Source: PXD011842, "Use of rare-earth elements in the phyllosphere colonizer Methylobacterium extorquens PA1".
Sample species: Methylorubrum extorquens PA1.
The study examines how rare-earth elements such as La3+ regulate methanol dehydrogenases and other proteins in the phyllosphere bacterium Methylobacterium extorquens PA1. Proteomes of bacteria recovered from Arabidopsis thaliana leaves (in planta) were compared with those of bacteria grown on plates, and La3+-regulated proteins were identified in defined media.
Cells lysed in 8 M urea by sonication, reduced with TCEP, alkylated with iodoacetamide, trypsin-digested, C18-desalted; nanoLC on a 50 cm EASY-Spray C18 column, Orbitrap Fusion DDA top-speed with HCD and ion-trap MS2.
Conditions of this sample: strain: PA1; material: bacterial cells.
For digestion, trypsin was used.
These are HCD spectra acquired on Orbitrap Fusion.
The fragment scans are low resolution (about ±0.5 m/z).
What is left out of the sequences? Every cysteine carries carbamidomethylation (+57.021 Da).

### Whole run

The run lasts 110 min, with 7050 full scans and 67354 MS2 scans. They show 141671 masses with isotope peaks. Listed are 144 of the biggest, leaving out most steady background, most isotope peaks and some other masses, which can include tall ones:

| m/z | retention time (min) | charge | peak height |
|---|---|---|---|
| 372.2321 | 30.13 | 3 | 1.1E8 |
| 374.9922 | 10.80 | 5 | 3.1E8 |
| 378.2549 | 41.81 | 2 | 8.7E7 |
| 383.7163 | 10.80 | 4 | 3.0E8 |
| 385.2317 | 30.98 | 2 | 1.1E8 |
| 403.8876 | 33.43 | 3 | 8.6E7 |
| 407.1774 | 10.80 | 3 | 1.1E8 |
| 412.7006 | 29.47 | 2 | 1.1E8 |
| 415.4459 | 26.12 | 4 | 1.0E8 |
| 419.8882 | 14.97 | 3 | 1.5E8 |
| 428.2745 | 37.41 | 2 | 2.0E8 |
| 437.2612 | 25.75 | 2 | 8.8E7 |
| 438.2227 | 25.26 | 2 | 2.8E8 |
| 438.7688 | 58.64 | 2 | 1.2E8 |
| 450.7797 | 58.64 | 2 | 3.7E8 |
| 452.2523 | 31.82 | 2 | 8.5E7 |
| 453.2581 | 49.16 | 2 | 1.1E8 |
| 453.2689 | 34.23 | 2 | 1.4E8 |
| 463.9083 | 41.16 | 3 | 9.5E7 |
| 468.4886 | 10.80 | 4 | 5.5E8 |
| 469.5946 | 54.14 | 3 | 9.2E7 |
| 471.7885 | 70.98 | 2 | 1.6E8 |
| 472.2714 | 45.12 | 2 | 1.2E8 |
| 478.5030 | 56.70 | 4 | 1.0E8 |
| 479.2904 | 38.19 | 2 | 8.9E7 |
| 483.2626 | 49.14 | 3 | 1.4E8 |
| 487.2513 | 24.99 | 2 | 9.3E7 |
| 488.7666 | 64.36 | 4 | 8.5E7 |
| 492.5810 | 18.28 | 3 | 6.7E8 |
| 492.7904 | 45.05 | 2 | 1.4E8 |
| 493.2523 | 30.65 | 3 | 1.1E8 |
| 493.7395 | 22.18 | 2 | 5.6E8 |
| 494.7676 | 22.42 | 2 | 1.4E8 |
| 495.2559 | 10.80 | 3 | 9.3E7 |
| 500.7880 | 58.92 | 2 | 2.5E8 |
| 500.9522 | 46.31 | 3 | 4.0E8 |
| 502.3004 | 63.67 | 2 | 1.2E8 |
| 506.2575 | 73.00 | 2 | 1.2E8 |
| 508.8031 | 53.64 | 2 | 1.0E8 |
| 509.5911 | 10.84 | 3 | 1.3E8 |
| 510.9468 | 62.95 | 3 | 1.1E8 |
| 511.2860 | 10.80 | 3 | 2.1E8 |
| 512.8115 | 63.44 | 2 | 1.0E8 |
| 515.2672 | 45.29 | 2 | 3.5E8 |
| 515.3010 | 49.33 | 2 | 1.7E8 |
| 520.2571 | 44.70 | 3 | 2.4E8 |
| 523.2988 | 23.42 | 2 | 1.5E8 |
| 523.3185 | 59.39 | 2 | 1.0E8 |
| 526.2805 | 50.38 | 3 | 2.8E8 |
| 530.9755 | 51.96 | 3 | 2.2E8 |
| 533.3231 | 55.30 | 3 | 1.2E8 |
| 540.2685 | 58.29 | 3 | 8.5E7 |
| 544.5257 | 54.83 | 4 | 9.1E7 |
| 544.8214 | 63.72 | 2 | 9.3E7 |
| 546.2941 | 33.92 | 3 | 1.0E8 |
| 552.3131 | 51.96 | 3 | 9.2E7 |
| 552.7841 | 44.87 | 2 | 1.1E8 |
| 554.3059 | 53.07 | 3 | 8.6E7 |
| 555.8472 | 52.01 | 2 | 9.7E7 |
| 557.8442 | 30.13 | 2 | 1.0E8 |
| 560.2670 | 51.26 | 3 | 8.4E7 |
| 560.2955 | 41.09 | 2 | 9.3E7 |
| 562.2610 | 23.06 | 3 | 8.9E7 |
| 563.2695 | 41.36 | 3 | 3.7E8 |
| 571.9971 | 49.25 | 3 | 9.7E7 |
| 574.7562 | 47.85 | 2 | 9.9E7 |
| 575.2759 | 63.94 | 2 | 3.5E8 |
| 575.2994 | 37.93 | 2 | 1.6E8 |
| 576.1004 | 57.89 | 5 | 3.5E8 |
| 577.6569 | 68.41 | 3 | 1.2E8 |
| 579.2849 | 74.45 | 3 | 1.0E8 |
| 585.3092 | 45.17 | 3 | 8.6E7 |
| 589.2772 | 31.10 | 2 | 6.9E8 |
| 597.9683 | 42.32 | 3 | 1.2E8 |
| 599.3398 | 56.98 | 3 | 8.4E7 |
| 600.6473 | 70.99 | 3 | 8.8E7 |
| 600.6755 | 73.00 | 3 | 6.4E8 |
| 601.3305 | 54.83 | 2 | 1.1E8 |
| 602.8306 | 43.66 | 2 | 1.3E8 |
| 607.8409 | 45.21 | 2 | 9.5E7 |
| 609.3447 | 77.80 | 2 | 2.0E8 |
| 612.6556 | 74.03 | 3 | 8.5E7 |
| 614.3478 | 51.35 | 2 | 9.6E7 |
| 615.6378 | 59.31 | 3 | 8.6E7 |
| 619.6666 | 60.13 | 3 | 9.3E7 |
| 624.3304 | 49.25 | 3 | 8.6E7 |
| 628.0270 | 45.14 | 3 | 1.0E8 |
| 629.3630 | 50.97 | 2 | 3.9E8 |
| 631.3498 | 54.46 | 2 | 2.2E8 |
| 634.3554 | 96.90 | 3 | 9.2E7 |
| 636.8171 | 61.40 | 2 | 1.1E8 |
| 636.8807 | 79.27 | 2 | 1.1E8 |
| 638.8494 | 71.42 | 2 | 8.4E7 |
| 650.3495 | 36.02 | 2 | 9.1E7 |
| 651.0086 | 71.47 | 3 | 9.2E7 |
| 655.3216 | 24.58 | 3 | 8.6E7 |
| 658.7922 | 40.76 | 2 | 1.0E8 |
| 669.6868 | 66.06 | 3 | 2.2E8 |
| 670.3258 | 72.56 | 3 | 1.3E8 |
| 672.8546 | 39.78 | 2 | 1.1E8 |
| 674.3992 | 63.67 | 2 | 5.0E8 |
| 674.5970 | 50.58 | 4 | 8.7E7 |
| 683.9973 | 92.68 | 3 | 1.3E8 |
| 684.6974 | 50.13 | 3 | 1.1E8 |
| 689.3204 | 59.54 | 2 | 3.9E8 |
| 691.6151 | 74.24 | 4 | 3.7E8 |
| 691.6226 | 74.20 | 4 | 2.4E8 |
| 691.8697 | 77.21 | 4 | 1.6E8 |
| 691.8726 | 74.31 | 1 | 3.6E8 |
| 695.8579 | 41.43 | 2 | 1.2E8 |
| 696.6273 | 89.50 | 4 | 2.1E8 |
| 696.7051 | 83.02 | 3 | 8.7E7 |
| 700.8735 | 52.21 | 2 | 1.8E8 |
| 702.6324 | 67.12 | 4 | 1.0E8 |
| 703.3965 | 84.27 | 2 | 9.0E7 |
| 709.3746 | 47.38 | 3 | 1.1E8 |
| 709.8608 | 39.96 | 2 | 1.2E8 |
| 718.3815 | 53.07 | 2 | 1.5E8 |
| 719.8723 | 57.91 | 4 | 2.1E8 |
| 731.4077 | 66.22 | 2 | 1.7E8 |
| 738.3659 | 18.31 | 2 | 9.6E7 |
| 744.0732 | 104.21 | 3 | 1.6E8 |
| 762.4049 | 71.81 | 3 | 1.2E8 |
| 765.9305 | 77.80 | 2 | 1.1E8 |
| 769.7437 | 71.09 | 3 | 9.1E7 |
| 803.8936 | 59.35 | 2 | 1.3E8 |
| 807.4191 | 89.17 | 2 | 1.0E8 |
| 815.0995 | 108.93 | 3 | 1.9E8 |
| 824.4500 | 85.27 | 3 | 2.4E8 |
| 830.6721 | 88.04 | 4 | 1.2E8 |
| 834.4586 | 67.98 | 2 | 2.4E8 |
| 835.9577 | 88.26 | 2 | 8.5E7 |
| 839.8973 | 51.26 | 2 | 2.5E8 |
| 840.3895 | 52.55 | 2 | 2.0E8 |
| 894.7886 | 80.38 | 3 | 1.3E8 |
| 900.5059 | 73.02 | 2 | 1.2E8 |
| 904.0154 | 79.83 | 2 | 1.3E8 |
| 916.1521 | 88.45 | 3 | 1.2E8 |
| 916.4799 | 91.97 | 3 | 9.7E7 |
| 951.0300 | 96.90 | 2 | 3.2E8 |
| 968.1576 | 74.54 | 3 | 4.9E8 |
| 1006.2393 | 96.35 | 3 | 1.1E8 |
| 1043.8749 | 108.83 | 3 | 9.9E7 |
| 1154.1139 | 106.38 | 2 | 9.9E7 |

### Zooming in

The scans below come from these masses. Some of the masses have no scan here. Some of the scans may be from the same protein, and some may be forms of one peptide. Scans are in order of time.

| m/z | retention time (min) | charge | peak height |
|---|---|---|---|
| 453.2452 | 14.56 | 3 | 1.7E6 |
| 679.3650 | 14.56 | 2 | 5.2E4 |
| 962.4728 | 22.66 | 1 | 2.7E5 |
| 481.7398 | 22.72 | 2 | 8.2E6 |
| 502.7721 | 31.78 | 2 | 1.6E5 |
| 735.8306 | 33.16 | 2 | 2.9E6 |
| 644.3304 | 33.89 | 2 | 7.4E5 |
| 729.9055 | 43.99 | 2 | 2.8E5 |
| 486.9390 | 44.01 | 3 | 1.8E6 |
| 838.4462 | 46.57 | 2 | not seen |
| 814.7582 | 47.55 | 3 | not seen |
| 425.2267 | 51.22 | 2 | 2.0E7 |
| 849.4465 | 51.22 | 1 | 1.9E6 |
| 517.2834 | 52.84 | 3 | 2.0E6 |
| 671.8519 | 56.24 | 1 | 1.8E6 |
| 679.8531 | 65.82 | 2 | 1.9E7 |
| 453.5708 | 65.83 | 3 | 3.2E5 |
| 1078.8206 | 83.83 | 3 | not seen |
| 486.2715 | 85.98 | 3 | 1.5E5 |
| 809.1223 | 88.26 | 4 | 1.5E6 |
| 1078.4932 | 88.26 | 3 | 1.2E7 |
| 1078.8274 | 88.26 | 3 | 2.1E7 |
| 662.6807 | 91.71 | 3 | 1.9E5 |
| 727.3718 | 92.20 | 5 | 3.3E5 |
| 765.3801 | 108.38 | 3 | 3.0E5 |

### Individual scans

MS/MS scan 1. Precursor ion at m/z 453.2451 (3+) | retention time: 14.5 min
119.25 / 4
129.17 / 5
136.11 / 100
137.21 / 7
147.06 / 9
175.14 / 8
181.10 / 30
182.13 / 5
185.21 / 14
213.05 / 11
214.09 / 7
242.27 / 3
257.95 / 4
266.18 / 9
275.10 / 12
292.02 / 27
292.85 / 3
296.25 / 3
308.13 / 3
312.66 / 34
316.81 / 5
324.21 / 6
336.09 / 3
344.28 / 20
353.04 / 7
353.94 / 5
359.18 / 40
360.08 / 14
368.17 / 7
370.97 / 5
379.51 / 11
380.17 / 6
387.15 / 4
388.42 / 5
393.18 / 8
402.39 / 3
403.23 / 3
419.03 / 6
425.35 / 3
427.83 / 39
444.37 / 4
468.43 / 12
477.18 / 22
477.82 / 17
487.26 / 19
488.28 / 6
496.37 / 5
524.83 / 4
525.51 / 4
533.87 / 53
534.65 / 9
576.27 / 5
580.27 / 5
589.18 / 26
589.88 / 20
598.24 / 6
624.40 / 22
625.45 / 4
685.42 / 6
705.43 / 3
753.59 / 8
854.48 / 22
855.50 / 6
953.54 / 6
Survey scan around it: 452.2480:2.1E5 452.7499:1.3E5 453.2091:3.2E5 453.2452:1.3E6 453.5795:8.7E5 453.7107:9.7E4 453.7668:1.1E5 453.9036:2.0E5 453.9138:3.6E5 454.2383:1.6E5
Top hit: YQIVTEHKPSR
P(correct): 99%
From: Tautomerase family protein (BK022_19260, A0A1S1P173, Methylorubrum extorquens)
Labelled peaks:
imm Y: 136.11
y1: 175.14
b2-NH3: 275.10
b2: 292.02
y5 2+: 312.66
y3: 359.18
y3 isotope: 360.08
y7 2+: 427.83
y8-H2O 2+: 468.43
y8 2+: 477.18
y4: 487.26
y4 isotope: 488.28
y9 2+: 533.87
y5: 624.40
y5 isotope: 625.45
y7: 854.48
y7 isotope: 855.50
y8: 953.54

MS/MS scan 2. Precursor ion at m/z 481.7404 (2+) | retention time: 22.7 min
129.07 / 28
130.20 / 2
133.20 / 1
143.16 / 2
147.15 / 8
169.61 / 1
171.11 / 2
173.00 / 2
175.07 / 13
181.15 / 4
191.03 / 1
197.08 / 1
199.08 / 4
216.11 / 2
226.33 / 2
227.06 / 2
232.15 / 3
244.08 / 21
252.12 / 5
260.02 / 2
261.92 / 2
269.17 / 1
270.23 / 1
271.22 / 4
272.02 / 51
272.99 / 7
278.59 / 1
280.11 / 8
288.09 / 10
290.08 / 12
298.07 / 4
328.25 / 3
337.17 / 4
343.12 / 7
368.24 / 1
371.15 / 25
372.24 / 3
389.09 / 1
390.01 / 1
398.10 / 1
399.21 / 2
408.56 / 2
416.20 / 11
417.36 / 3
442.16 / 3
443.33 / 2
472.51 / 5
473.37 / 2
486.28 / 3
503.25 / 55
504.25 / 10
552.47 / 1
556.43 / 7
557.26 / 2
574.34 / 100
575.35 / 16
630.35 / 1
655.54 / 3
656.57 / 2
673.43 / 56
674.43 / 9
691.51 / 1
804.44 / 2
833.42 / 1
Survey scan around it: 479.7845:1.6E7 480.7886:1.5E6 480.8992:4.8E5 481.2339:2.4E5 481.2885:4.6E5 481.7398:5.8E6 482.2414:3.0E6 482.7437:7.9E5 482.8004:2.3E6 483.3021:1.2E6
Top hit: ECVASQLR
P(correct): 99%
From: Uncharacterized protein (BK022_07780, A0A1S1P7S9, Methylorubrum extorquens)
Labelled peaks:
y1: 175.07
y4 2+: 252.12
y2-NH3: 271.22
b2-H2O: 272.02
y2: 288.09
b2: 290.08
y6 2+: 337.17
b3-H2O: 371.15
b3-H2O isotope: 372.24
y3-NH3: 399.21
y3: 416.20
b4-H2O: 442.16
y4-NH3: 486.28
y4: 503.25
y4 isotope: 504.25
y5-H2O: 556.43
y5: 574.34
y5 isotope: 575.35
y6: 673.43
y6 isotope: 674.43

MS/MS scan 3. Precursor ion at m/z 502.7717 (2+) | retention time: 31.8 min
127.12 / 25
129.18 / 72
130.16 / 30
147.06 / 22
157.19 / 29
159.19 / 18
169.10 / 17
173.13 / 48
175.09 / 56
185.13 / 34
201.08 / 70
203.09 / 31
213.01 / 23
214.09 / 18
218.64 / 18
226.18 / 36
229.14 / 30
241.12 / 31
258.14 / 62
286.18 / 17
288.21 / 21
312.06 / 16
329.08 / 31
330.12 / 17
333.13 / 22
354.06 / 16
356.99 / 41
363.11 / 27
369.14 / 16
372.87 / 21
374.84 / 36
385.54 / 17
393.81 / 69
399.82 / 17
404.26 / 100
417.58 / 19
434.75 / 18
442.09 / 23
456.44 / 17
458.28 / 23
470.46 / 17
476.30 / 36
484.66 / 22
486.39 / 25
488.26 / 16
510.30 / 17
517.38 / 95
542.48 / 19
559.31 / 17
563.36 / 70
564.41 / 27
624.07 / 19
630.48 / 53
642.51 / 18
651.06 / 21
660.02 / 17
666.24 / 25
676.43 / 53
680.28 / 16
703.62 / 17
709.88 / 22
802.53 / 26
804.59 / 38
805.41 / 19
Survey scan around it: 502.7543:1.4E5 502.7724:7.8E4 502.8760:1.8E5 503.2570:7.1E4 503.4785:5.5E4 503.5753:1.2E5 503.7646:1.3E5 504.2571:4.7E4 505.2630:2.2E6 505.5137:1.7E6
Top hit: AEQLSLTSR
P(correct): 99%
From: histidine kinase (TK0001_4314, A0A2N9AU91, Methylorubrum extorquens)
Labelled peaks:
a2: 173.13
y1: 175.09
b2: 201.08
b3-NH3: 312.06
b3: 329.08
y3: 363.11
y4-H2O or y8-H2O 2+: 458.28
y4: 476.30
y5: 563.36
y5 isotope: 564.41
y6: 676.43
y7: 804.59
y7 isotope: 805.41

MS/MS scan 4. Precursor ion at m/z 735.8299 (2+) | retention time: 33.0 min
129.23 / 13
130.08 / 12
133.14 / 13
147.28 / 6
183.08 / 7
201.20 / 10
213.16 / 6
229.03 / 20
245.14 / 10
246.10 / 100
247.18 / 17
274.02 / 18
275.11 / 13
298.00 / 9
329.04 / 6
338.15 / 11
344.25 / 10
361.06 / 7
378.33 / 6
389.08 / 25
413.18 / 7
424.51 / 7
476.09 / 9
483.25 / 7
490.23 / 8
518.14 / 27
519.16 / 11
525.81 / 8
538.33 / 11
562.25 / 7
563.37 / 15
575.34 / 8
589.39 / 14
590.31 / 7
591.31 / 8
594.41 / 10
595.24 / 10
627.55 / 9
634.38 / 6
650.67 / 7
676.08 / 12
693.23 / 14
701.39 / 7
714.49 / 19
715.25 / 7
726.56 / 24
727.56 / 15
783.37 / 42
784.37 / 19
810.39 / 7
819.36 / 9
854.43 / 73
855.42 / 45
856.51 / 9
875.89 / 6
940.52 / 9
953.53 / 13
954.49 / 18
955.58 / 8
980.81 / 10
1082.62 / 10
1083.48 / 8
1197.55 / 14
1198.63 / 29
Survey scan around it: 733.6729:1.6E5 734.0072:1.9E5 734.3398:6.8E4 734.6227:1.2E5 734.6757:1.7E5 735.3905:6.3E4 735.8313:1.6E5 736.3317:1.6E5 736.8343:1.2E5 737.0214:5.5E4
Top hit: CIDEVAGYSNSQK
P(correct): 99%
From: Uncharacterized protein (BK022_07780, A0A1S1P7S9, Methylorubrum extorquens)
Labelled peaks:
a1: 133.14
y1: 147.28
a2: 246.10
b2: 274.02
y3-H2O: 344.25
a3: 361.06
b3: 389.08
y4: 476.09
a4: 490.23
b4: 518.14
b4 isotope: 519.16
y5: 563.37
a5: 589.39
y7: 783.37
y7 isotope: 784.37
y8: 854.43
y8 isotope: 855.42
y9: 953.53
y10: 1082.62
y10 isotope: 1083.48
y11: 1197.55

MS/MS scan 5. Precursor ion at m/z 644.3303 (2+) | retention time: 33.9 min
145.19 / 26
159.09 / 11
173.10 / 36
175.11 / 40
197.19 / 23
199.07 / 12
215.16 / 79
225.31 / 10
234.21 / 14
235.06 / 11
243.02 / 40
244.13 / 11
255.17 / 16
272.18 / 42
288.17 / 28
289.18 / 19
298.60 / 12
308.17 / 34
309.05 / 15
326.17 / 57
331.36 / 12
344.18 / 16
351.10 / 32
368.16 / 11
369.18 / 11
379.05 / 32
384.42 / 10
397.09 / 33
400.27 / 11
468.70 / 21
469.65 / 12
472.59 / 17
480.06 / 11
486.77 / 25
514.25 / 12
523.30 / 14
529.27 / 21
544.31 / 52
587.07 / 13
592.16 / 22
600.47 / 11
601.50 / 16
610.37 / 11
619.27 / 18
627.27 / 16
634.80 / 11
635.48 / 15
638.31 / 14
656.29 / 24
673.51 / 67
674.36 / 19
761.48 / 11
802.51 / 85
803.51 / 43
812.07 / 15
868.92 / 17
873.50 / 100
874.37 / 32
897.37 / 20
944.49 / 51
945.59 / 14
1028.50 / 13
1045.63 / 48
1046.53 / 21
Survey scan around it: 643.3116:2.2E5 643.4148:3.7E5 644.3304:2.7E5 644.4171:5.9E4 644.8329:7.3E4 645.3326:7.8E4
Top hit: ELTAAEEQQLR
P(correct): 99%
From: histidine kinase (TK0001_4314, A0A2N9AU91, Methylorubrum extorquens)
Labelled peaks:
y1: 175.11
a2: 215.16
b2: 243.02
y2: 288.17
b3-H2O: 326.17
b3: 344.18
b4-H2O: 397.09
y9 2+: 523.30
y4: 544.31
parent-H2O 2+: 635.48
y5: 673.51
y5 isotope: 674.36
y6: 802.51
y6 isotope: 803.51
y7: 873.50
y7 isotope: 874.37
y8: 944.49
y8 isotope: 945.59
y9-NH3: 1028.50
y9: 1045.63
y9 isotope: 1046.53

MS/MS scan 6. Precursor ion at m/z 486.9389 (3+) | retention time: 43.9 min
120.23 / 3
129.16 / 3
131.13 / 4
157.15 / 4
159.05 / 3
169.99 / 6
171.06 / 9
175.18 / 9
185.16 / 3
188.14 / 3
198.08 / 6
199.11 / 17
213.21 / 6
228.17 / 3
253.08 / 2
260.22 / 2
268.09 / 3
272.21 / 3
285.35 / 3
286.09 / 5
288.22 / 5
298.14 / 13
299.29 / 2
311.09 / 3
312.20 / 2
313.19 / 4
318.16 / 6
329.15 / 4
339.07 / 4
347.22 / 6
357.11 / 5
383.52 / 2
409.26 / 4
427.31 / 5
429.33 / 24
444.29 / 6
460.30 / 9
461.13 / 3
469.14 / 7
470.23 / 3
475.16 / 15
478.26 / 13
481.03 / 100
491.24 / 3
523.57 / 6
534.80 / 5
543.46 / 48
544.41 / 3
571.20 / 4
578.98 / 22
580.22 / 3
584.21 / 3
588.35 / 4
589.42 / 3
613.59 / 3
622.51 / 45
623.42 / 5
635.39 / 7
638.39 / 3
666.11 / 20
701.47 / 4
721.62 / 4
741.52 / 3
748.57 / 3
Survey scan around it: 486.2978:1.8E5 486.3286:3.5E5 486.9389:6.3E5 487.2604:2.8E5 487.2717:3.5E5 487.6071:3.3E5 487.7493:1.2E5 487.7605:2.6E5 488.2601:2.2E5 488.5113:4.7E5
Top hit: QSSALDRLQLATR
P(correct): 99%
From: Uncharacterized protein (BK022_07780, A0A1S1P7S9, Methylorubrum extorquens)
Labelled peaks:
y1: 175.18
b2-NH3: 199.11
y3: 347.22
y7 2+: 429.33
y4: 460.30
y4 isotope: 461.13
y8-NH3 2+ or y8-H2O 2+: 478.26
parent-H2O 3+: 481.03
y9 2+: 543.46
y10 2+: 578.98
y5: 588.35
y11 2+: 622.51
y12 2+: 666.11
y6: 701.47

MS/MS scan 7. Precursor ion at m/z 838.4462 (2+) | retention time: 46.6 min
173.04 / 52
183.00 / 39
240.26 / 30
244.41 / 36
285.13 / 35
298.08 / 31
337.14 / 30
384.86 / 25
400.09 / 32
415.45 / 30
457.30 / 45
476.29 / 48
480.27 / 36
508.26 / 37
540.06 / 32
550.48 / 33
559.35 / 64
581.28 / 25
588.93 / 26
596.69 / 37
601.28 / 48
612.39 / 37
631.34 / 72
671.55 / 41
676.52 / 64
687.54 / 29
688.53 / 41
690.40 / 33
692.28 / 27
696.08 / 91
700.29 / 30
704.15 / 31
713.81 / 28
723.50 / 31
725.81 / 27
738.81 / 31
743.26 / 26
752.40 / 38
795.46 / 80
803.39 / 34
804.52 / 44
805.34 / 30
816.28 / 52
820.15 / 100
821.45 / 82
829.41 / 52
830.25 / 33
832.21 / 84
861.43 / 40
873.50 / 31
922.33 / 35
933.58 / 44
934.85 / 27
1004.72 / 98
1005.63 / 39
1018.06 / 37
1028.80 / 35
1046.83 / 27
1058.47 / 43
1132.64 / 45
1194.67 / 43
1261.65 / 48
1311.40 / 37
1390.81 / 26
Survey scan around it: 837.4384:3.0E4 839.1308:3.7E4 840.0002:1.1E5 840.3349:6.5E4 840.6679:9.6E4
Compared with scan 3, this peptide measures about 671.35 Da heavier. Recurring here: that scan's y4, y6 and y7.
Top hit: TALEEKAEQLSLTSR
P(correct): 99%
From: histidine kinase (TK0001_4314, A0A2N9AU91, Methylorubrum extorquens)
Labelled peaks:
b2: 173.04
b4: 415.45
y4: 476.29
y11 2+: 631.34
y6: 676.52
y12 2+: 696.08
b7: 743.26
y13 2+: 752.40
y7: 804.52
parent-H2O 2+: 829.41
y8: 933.58
y9: 1004.72
y9 isotope: 1005.63
y10: 1132.64
y11: 1261.65
y12: 1390.81

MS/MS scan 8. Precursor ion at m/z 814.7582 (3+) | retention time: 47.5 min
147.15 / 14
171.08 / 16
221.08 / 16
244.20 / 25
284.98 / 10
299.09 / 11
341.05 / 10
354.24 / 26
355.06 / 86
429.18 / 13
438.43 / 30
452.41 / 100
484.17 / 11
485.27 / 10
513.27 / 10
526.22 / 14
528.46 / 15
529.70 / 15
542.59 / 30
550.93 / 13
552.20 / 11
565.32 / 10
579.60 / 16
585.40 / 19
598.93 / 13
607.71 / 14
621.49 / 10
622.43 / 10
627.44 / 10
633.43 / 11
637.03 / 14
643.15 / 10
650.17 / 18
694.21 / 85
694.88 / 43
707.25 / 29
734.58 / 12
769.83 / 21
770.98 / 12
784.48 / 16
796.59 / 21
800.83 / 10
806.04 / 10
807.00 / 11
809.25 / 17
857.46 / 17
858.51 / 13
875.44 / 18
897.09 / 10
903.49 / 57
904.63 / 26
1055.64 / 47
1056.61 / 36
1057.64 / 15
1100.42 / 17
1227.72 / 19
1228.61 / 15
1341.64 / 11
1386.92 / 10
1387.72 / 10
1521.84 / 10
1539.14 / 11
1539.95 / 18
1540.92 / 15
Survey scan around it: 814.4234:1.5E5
Top hit: RGEVAHGPVPTLGDPTALDRQQQ
P(correct): 90%
From: histidine kinase (TK0001_4314, A0A2N9AU91, Methylorubrum extorquens)
Labelled peaks:
y1: 147.15
b7 2+: 354.24
b9 2+: 452.41
b5: 513.27
b12-H2O 2+: 598.93
b12 2+: 607.71
b13-H2O 2+: 627.44
b6: 650.17
b14 2+: 694.21
y20-H2O 3+: 694.88
b7: 707.25
y17 2+: 897.09
b9: 903.49
b9 isotope: 904.63
y12: 1341.64
y14: 1539.95
y14 isotope: 1540.92

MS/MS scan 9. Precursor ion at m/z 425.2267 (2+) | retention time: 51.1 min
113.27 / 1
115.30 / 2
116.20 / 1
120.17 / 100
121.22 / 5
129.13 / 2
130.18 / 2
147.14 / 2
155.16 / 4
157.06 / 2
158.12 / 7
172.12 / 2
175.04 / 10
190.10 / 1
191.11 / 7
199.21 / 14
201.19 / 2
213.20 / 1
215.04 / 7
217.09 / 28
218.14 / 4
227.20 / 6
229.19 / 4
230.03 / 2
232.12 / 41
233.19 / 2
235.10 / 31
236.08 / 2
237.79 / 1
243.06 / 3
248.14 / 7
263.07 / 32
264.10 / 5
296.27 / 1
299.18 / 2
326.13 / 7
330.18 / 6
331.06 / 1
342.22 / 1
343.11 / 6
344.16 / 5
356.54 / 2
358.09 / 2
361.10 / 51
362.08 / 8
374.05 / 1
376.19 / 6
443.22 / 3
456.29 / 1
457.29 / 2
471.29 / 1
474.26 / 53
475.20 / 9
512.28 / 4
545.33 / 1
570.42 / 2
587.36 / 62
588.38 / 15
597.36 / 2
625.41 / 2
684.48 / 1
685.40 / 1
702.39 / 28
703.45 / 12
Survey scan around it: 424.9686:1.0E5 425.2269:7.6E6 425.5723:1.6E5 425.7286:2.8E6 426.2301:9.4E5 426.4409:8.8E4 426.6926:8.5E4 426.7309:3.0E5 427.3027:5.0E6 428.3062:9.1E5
Top hit: FDLIEGR
P(correct): 99%
From: Tautomerase family protein (BK022_19260, A0A1S1P173, Methylorubrum extorquens)
Labelled peaks:
y1-H2O: 157.06
y1-NH3: 158.12
y1: 175.04
y2-NH3: 215.04
y2: 232.12
a2: 235.10
b2: 263.07
y3-H2O: 343.11
b3-H2O: 358.09
y3: 361.10
y3 isotope: 362.08
b3: 376.19
y4: 474.26
y4 isotope: 475.20
y5: 587.36
y5 isotope: 588.38
y6: 702.39
y6 isotope: 703.45

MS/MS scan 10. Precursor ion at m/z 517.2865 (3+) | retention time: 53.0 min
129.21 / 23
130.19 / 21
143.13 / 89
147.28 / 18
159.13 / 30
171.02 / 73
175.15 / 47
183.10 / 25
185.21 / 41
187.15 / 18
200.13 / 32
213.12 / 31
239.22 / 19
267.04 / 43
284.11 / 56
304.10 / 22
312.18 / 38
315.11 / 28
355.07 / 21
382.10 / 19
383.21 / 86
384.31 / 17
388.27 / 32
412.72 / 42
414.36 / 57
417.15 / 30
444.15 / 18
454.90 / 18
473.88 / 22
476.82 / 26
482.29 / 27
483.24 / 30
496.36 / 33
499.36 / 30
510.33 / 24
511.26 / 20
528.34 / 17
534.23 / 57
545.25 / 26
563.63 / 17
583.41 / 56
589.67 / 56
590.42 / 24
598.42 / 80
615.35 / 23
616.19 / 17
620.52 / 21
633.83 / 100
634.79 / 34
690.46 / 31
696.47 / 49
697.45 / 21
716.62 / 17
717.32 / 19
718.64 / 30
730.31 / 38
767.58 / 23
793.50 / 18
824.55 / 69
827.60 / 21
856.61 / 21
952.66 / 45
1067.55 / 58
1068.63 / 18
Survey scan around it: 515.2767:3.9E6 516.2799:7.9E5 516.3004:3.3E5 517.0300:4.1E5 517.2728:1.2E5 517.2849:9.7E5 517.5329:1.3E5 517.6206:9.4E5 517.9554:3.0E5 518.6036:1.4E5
Top hit: GLIAQDGAGALSLAHR
P(correct): 99%
From: histidine kinase (TK0001_4314, A0A2N9AU91, Methylorubrum extorquens)
Labelled peaks:
a2: 143.13
b2: 171.02
y1: 175.15
b3: 284.11
y2: 312.18
y3: 383.21
y3 isotope: 384.31
y8 2+: 412.72
y10 2+: 476.82
b5: 483.24
y4: 496.36
y11 2+: 534.23
y5: 583.41
y12 2+ or b6: 598.42
y13 2+: 633.83
y14 2+: 690.46
y6: 696.47
y6 isotope: 697.45
y7: 767.58
y8: 824.55
y10: 952.66
y11: 1067.55
y11 isotope: 1068.63

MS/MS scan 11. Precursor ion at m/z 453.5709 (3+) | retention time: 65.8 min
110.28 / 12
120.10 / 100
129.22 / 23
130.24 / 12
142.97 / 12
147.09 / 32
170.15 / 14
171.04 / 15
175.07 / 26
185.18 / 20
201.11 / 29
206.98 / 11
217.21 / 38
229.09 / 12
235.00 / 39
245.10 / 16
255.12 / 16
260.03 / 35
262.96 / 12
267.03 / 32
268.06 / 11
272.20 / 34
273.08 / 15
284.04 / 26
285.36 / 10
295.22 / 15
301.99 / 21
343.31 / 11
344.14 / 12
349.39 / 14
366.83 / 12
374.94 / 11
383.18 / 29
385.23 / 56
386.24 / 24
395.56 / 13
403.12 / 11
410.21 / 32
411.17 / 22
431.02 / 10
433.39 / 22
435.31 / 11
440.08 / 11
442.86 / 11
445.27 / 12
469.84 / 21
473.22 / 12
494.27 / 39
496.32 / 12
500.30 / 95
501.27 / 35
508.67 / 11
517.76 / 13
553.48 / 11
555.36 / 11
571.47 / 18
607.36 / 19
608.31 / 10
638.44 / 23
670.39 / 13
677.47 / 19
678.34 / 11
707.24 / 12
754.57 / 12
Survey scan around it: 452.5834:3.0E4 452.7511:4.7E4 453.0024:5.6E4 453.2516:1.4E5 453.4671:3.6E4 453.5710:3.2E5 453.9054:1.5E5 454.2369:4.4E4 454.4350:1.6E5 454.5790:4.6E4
Top hit: MIVEDTGLDIPR
P(correct): 99%
From: Tautomerase family protein (BK022_19260, A0A1S1P173, Methylorubrum extorquens)
Labelled peaks:
y1: 175.07
a2: 217.21
b2: 245.10
y2: 272.20
b3: 344.14
y3: 385.23
b4: 473.22
y4: 500.30
y4 isotope: 501.27
y6: 670.39

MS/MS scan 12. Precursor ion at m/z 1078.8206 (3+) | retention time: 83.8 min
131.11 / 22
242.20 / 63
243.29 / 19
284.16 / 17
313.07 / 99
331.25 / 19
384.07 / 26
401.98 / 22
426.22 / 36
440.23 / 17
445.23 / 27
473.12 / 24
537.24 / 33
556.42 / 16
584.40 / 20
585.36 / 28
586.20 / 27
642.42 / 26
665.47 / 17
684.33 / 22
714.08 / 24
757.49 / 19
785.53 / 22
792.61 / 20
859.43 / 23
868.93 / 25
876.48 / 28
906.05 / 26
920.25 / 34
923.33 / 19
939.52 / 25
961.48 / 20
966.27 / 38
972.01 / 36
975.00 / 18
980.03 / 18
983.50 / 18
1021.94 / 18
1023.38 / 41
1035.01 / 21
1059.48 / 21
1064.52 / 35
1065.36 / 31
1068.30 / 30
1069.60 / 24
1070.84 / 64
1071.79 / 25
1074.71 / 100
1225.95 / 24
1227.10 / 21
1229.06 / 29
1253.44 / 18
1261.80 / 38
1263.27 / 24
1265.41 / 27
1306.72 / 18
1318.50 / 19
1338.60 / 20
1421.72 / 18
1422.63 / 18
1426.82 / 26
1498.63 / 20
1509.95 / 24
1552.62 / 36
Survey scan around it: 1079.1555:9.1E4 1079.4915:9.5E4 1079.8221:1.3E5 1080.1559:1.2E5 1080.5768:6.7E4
Top hit: LQAACGIAPADVMVSTVEN[Deamidated]TDEDWSFGHGR
P(correct): 85%
From: a variant or close relative of Tautomerase family protein (BK022_19260, A0A1S1P173, Methylorubrum extorquens)
Labelled peaks:
b2: 242.20
b3: 313.07
b4: 384.07
y4: 426.22
y15 3+ or b12 2+: 584.40
b7: 714.08
y8: 961.48
y27 3+: 975.00
b11: 1068.30
y22 2+: 1225.95
y12: 1421.72
y12 isotope: 1422.63

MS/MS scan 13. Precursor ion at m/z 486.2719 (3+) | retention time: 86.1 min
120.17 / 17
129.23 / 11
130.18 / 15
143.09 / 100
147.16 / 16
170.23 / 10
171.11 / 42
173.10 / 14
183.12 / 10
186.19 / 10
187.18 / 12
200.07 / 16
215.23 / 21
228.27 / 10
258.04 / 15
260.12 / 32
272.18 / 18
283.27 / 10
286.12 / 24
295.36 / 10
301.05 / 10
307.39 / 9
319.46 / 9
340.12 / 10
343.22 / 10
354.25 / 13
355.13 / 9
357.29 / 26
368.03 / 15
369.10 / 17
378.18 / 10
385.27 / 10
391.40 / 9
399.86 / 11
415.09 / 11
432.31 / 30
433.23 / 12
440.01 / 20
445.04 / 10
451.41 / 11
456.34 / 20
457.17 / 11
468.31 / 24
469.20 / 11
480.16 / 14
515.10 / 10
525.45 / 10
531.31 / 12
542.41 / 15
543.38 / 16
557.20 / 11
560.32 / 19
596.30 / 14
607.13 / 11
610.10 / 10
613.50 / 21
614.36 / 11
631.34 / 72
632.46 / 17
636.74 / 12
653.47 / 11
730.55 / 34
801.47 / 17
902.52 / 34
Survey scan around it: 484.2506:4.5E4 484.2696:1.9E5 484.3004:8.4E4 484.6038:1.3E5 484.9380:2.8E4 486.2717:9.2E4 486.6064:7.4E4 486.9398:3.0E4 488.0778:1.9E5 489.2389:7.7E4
Top hit: GIADVVTAVAQGDLK
P(correct): 99%
From: histidine kinase (TK0001_4314, A0A2N9AU91, Methylorubrum extorquens)
Labelled peaks:
a2: 143.09
y1: 147.16
b2: 171.11
y2: 260.12
y4: 432.31
y4 isotope: 433.23
b5: 456.34
y5: 560.32
y6: 631.34
y6 isotope: 632.46
y7: 730.55
y8: 801.47
y9: 902.52

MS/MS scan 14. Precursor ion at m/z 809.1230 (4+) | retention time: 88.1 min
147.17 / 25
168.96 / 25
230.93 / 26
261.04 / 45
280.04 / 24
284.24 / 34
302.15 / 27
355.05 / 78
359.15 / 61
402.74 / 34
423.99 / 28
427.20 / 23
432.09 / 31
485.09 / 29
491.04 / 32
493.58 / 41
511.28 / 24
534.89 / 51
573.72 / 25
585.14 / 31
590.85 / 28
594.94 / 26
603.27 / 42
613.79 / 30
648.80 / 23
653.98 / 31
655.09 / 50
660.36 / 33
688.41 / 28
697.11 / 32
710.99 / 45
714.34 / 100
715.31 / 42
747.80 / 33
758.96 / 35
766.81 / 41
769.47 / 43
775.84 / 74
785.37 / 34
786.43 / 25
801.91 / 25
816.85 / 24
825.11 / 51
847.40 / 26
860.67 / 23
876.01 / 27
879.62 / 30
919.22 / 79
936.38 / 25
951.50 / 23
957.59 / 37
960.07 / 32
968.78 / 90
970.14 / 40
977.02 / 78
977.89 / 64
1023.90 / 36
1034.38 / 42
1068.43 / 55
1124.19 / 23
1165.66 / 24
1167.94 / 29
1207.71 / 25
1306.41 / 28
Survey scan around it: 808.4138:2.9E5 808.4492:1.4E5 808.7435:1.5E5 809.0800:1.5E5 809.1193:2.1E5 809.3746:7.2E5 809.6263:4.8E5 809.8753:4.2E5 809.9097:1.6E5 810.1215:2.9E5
Top hit: LQAACGIAPADVMVSTVENTDEDWSFGHGR
P(correct): 90%
From: a variant or close relative of Tautomerase family protein (BK022_19260, A0A1S1P173, Methylorubrum extorquens)
Labelled peaks:
y7 2+: 423.99
y10 2+: 603.27
y11 2+: 653.98
y6: 660.36
y12 2+: 710.99
b7: 714.34
b7 isotope: 715.31
b8: 785.37
y14 2+: 825.11
y16 2+: 919.22
b10-NH3: 936.38
y17 2+: 968.78
y18 2+: 1034.38
b11: 1068.43
y11: 1306.41

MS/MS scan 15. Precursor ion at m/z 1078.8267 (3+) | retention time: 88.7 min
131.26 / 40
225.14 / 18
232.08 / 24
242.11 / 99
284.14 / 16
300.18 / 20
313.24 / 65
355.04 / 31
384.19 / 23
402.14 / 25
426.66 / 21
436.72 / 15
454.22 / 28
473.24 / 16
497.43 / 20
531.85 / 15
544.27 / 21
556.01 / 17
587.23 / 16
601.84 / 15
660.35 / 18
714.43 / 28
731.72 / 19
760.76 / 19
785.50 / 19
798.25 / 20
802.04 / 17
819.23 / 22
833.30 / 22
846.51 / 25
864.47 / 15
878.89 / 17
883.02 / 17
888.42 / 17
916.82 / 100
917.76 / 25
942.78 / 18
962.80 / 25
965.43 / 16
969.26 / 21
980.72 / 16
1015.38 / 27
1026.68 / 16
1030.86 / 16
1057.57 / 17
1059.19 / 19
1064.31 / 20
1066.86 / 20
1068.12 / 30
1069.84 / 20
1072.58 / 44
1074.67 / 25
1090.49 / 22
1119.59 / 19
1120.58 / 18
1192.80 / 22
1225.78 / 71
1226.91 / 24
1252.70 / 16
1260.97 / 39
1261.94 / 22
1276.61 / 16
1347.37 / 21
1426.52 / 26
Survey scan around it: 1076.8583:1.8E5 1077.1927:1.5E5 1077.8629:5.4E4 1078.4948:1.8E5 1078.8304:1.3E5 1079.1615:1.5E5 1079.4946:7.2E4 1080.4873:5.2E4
Top hit: LQAACGIAPADVMVSTVENTDEDWSFGHGR selected as M+1
P(correct): 60%
Next best: LQAACGIAPADVMVSTVEN[Deamidated]TDEDWSFGHGR, 25%
Either deamidation, or the instrument picked a heavier isotope.
From: a variant or close relative of Tautomerase family protein (BK022_19260, A0A1S1P173, Methylorubrum extorquens)
Labelled peaks (best match):
b2-NH3: 225.14
y2: 232.08
b2: 242.11
b3: 313.24
b4: 384.19
b5: 544.27
y6: 660.35
b7: 714.43
b8: 785.50
y7: 846.51
b9-H2O: 864.47
b20 2+: 1015.38
y9: 1090.49
y23 2+: 1260.97

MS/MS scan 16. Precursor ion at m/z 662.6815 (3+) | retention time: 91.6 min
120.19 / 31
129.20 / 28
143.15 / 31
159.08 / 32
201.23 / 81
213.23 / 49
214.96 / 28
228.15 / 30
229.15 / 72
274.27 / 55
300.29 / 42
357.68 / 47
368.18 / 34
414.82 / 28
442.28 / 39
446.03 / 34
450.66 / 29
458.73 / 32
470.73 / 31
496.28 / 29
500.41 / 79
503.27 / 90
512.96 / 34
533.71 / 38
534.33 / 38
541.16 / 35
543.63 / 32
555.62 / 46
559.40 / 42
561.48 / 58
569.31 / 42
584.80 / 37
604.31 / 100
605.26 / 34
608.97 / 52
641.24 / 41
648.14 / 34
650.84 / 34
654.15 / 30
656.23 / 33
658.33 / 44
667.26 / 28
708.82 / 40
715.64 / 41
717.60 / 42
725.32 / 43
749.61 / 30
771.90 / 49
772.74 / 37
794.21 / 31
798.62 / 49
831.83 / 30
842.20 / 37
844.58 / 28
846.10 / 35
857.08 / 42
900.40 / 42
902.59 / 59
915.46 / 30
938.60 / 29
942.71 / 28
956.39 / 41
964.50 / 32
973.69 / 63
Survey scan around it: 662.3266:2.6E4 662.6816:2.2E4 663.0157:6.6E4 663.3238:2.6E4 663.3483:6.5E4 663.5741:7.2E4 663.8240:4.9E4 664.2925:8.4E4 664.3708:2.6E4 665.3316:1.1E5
Top hit: DLTDNVNQLAANLTTQVR
P(correct): 99%
From: histidine kinase (TK0001_4314, A0A2N9AU91, Methylorubrum extorquens)
Labelled peaks:
a2: 201.23
b2: 229.15
y2: 274.27
b8 2+: 450.66
y4: 503.27
b5: 559.40
y5: 604.31
y5 isotope: 605.26
b6: 658.33
y6: 717.60
y14 2+: 771.90
b16 2+: 857.08
b8: 900.40
y8: 902.59
y9: 973.69

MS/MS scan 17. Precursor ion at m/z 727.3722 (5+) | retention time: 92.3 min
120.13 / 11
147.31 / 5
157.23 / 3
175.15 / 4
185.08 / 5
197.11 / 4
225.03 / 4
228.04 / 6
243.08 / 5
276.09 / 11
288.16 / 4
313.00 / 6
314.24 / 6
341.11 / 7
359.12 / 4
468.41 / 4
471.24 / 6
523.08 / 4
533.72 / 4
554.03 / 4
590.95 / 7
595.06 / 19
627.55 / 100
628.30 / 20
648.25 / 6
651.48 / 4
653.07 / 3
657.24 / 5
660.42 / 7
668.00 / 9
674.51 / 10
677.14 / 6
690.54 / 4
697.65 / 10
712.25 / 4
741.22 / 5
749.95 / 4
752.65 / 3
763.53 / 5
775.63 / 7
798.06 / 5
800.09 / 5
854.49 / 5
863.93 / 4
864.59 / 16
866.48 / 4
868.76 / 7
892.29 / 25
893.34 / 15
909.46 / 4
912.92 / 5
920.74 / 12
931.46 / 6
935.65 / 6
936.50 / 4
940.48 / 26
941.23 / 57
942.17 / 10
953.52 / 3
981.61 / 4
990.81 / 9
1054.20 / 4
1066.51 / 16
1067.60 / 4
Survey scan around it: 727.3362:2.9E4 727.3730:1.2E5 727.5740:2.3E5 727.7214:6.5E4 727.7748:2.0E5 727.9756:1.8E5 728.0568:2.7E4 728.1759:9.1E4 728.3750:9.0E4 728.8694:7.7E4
Against scan 1, the neutral mass is about 2275.11 Da heavier. Recurring here: that scan's y1, y3, y7 and y8.
Top hit: [Carbamyl]-ALLDAAHEAMLEAFQVPPGDRYQIVTEHKPSR
P(correct): 65%
From: Tautomerase family protein (BK022_19260, A0A1S1P173, Methylorubrum extorquens), if the peptide is right
Labelled peaks:
imm F: 120.13
y1: 175.15
b2: 228.04
y3: 359.12
y16 3+: 627.55
y7: 854.49
b8: 864.59
y15 2+: 892.29
y16 2+: 940.48
y8: 953.52
y9 or b10: 1066.51

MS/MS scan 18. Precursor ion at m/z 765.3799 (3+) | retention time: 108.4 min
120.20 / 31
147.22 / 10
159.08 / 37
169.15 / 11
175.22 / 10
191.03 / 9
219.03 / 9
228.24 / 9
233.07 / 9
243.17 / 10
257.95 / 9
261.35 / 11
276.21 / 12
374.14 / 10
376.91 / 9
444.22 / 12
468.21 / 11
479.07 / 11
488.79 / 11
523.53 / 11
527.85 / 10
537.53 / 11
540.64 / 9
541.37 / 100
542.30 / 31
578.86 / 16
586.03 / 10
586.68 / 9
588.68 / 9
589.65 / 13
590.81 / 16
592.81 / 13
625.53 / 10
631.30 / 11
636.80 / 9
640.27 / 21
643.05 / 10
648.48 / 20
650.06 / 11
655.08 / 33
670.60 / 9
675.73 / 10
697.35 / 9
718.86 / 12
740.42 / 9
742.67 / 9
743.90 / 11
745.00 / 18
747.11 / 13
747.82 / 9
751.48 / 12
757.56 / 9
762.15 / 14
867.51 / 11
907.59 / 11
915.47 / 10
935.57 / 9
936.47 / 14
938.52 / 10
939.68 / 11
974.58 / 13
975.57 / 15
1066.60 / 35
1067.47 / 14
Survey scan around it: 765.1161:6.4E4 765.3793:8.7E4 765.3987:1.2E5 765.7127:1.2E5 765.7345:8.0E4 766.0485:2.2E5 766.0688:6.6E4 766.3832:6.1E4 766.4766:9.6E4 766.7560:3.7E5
Top hit: [Carbamyl]-ALLDAAHEAMLEAFQVPPGDR
P(correct): 85%
From: Tautomerase family protein (BK022_19260, A0A1S1P173, Methylorubrum extorquens)
Labelled peaks:
imm F: 120.20
y1: 175.22
b2: 228.24
y4: 444.22
y5: 541.37
y5 isotope: 542.30
y6: 640.27
b12 2+: 655.08
y8: 915.47
b9: 935.57
b18 2+: 974.58
b10: 1066.60
b10 isotope: 1067.47

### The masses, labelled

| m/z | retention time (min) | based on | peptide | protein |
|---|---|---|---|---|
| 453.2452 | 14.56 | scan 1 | YQIVTEHKPSR | Tautomerase family protein (A0A1S1P173) |
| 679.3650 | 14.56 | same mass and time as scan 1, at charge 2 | YQIVTEHKPSR | Tautomerase family protein (A0A1S1P173) |
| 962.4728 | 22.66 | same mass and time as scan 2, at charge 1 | ECVASQLR | Uncharacterized protein (A0A1S1P7S9) |
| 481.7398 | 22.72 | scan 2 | ECVASQLR | Uncharacterized protein (A0A1S1P7S9) |
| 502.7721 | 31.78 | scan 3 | AEQLSLTSR | histidine kinase (A0A2N9AU91) |
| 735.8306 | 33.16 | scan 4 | CIDEVAGYSNSQK | Uncharacterized protein (A0A1S1P7S9) |
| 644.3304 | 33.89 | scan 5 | ELTAAEEQQLR | histidine kinase (A0A2N9AU91) |
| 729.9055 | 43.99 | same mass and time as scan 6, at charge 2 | QSSALDRLQLATR | Uncharacterized protein (A0A1S1P7S9) |
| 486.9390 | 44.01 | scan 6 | QSSALDRLQLATR | Uncharacterized protein (A0A1S1P7S9) |
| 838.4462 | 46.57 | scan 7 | TALEEKAEQLSLTSR | histidine kinase (A0A2N9AU91) |
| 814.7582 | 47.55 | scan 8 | RGEVAHGPVPTLGDPTALDRQQQ | histidine kinase (A0A2N9AU91) |
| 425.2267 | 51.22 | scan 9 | FDLIEGR | Tautomerase family protein (A0A1S1P173) |
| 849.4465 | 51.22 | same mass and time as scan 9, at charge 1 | FDLIEGR | Tautomerase family protein (A0A1S1P173) |
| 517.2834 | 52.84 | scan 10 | GLIAQDGAGALSLAHR | histidine kinase (A0A2N9AU91) |
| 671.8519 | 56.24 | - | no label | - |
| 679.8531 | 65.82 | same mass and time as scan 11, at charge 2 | MIVEDTGLDIPR | Tautomerase family protein (A0A1S1P173) |
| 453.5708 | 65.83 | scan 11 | MIVEDTGLDIPR | Tautomerase family protein (A0A1S1P173) |
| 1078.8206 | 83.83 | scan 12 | LQAACGIAPADVMVSTVEN[Deamidated]TDEDWSFGHGR | a variant or close relative of Tautomerase family protein (A0A1S1P173) |
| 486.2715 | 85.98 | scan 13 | GIADVVTAVAQGDLK | histidine kinase (A0A2N9AU91) |
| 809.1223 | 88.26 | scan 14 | LQAACGIAPADVMVSTVENTDEDWSFGHGR | a variant or close relative of Tautomerase family protein (A0A1S1P173) |
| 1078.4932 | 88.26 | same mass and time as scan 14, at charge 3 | LQAACGIAPADVMVSTVENTDEDWSFGHGR | a variant or close relative of Tautomerase family protein (A0A1S1P173) |
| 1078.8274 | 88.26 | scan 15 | LQAACGIAPADVMVSTVENTDEDWSFGHGR selected as M+1 (uncertain) | a variant or close relative of Tautomerase family protein (A0A1S1P173) |
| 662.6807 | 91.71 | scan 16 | DLTDNVNQLAANLTTQVR | histidine kinase (A0A2N9AU91) |
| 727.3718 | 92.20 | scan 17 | [Carbamyl]-ALLDAAHEAMLEAFQVPPGDRYQIVTEHKPSR (uncertain) | Tautomerase family protein (A0A1S1P173), if the peptide is right |
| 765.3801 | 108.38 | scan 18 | [Carbamyl]-ALLDAAHEAMLEAFQVPPGDR | Tautomerase family protein (A0A1S1P173) |

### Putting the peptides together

- Scans 1, 9, 11, 12, 14, 15 and 18: 5 peptides of Tautomerase family protein (BK022_19260, A0A1S1P173, Methylorubrum extorquens) or of its close relatives. Scan 17 may belong here too.
- Scans 2, 4 and 6: 3 peptides of Uncharacterized protein (BK022_07780, A0A1S1P7S9, Methylorubrum extorquens). These scans cover residues 32-44, 64-76 and 85-92 of its 101 residues.
- Scans 3, 5, 7, 8, 10, 13 and 16: 7 peptides of histidine kinase (TK0001_4314, A0A2N9AU91, Methylorubrum extorquens). These scans cover residues 845-859, 919-936, 1232-1246, 1554-1569, 1733-1743 and 1915-1937 of its 1937 residues.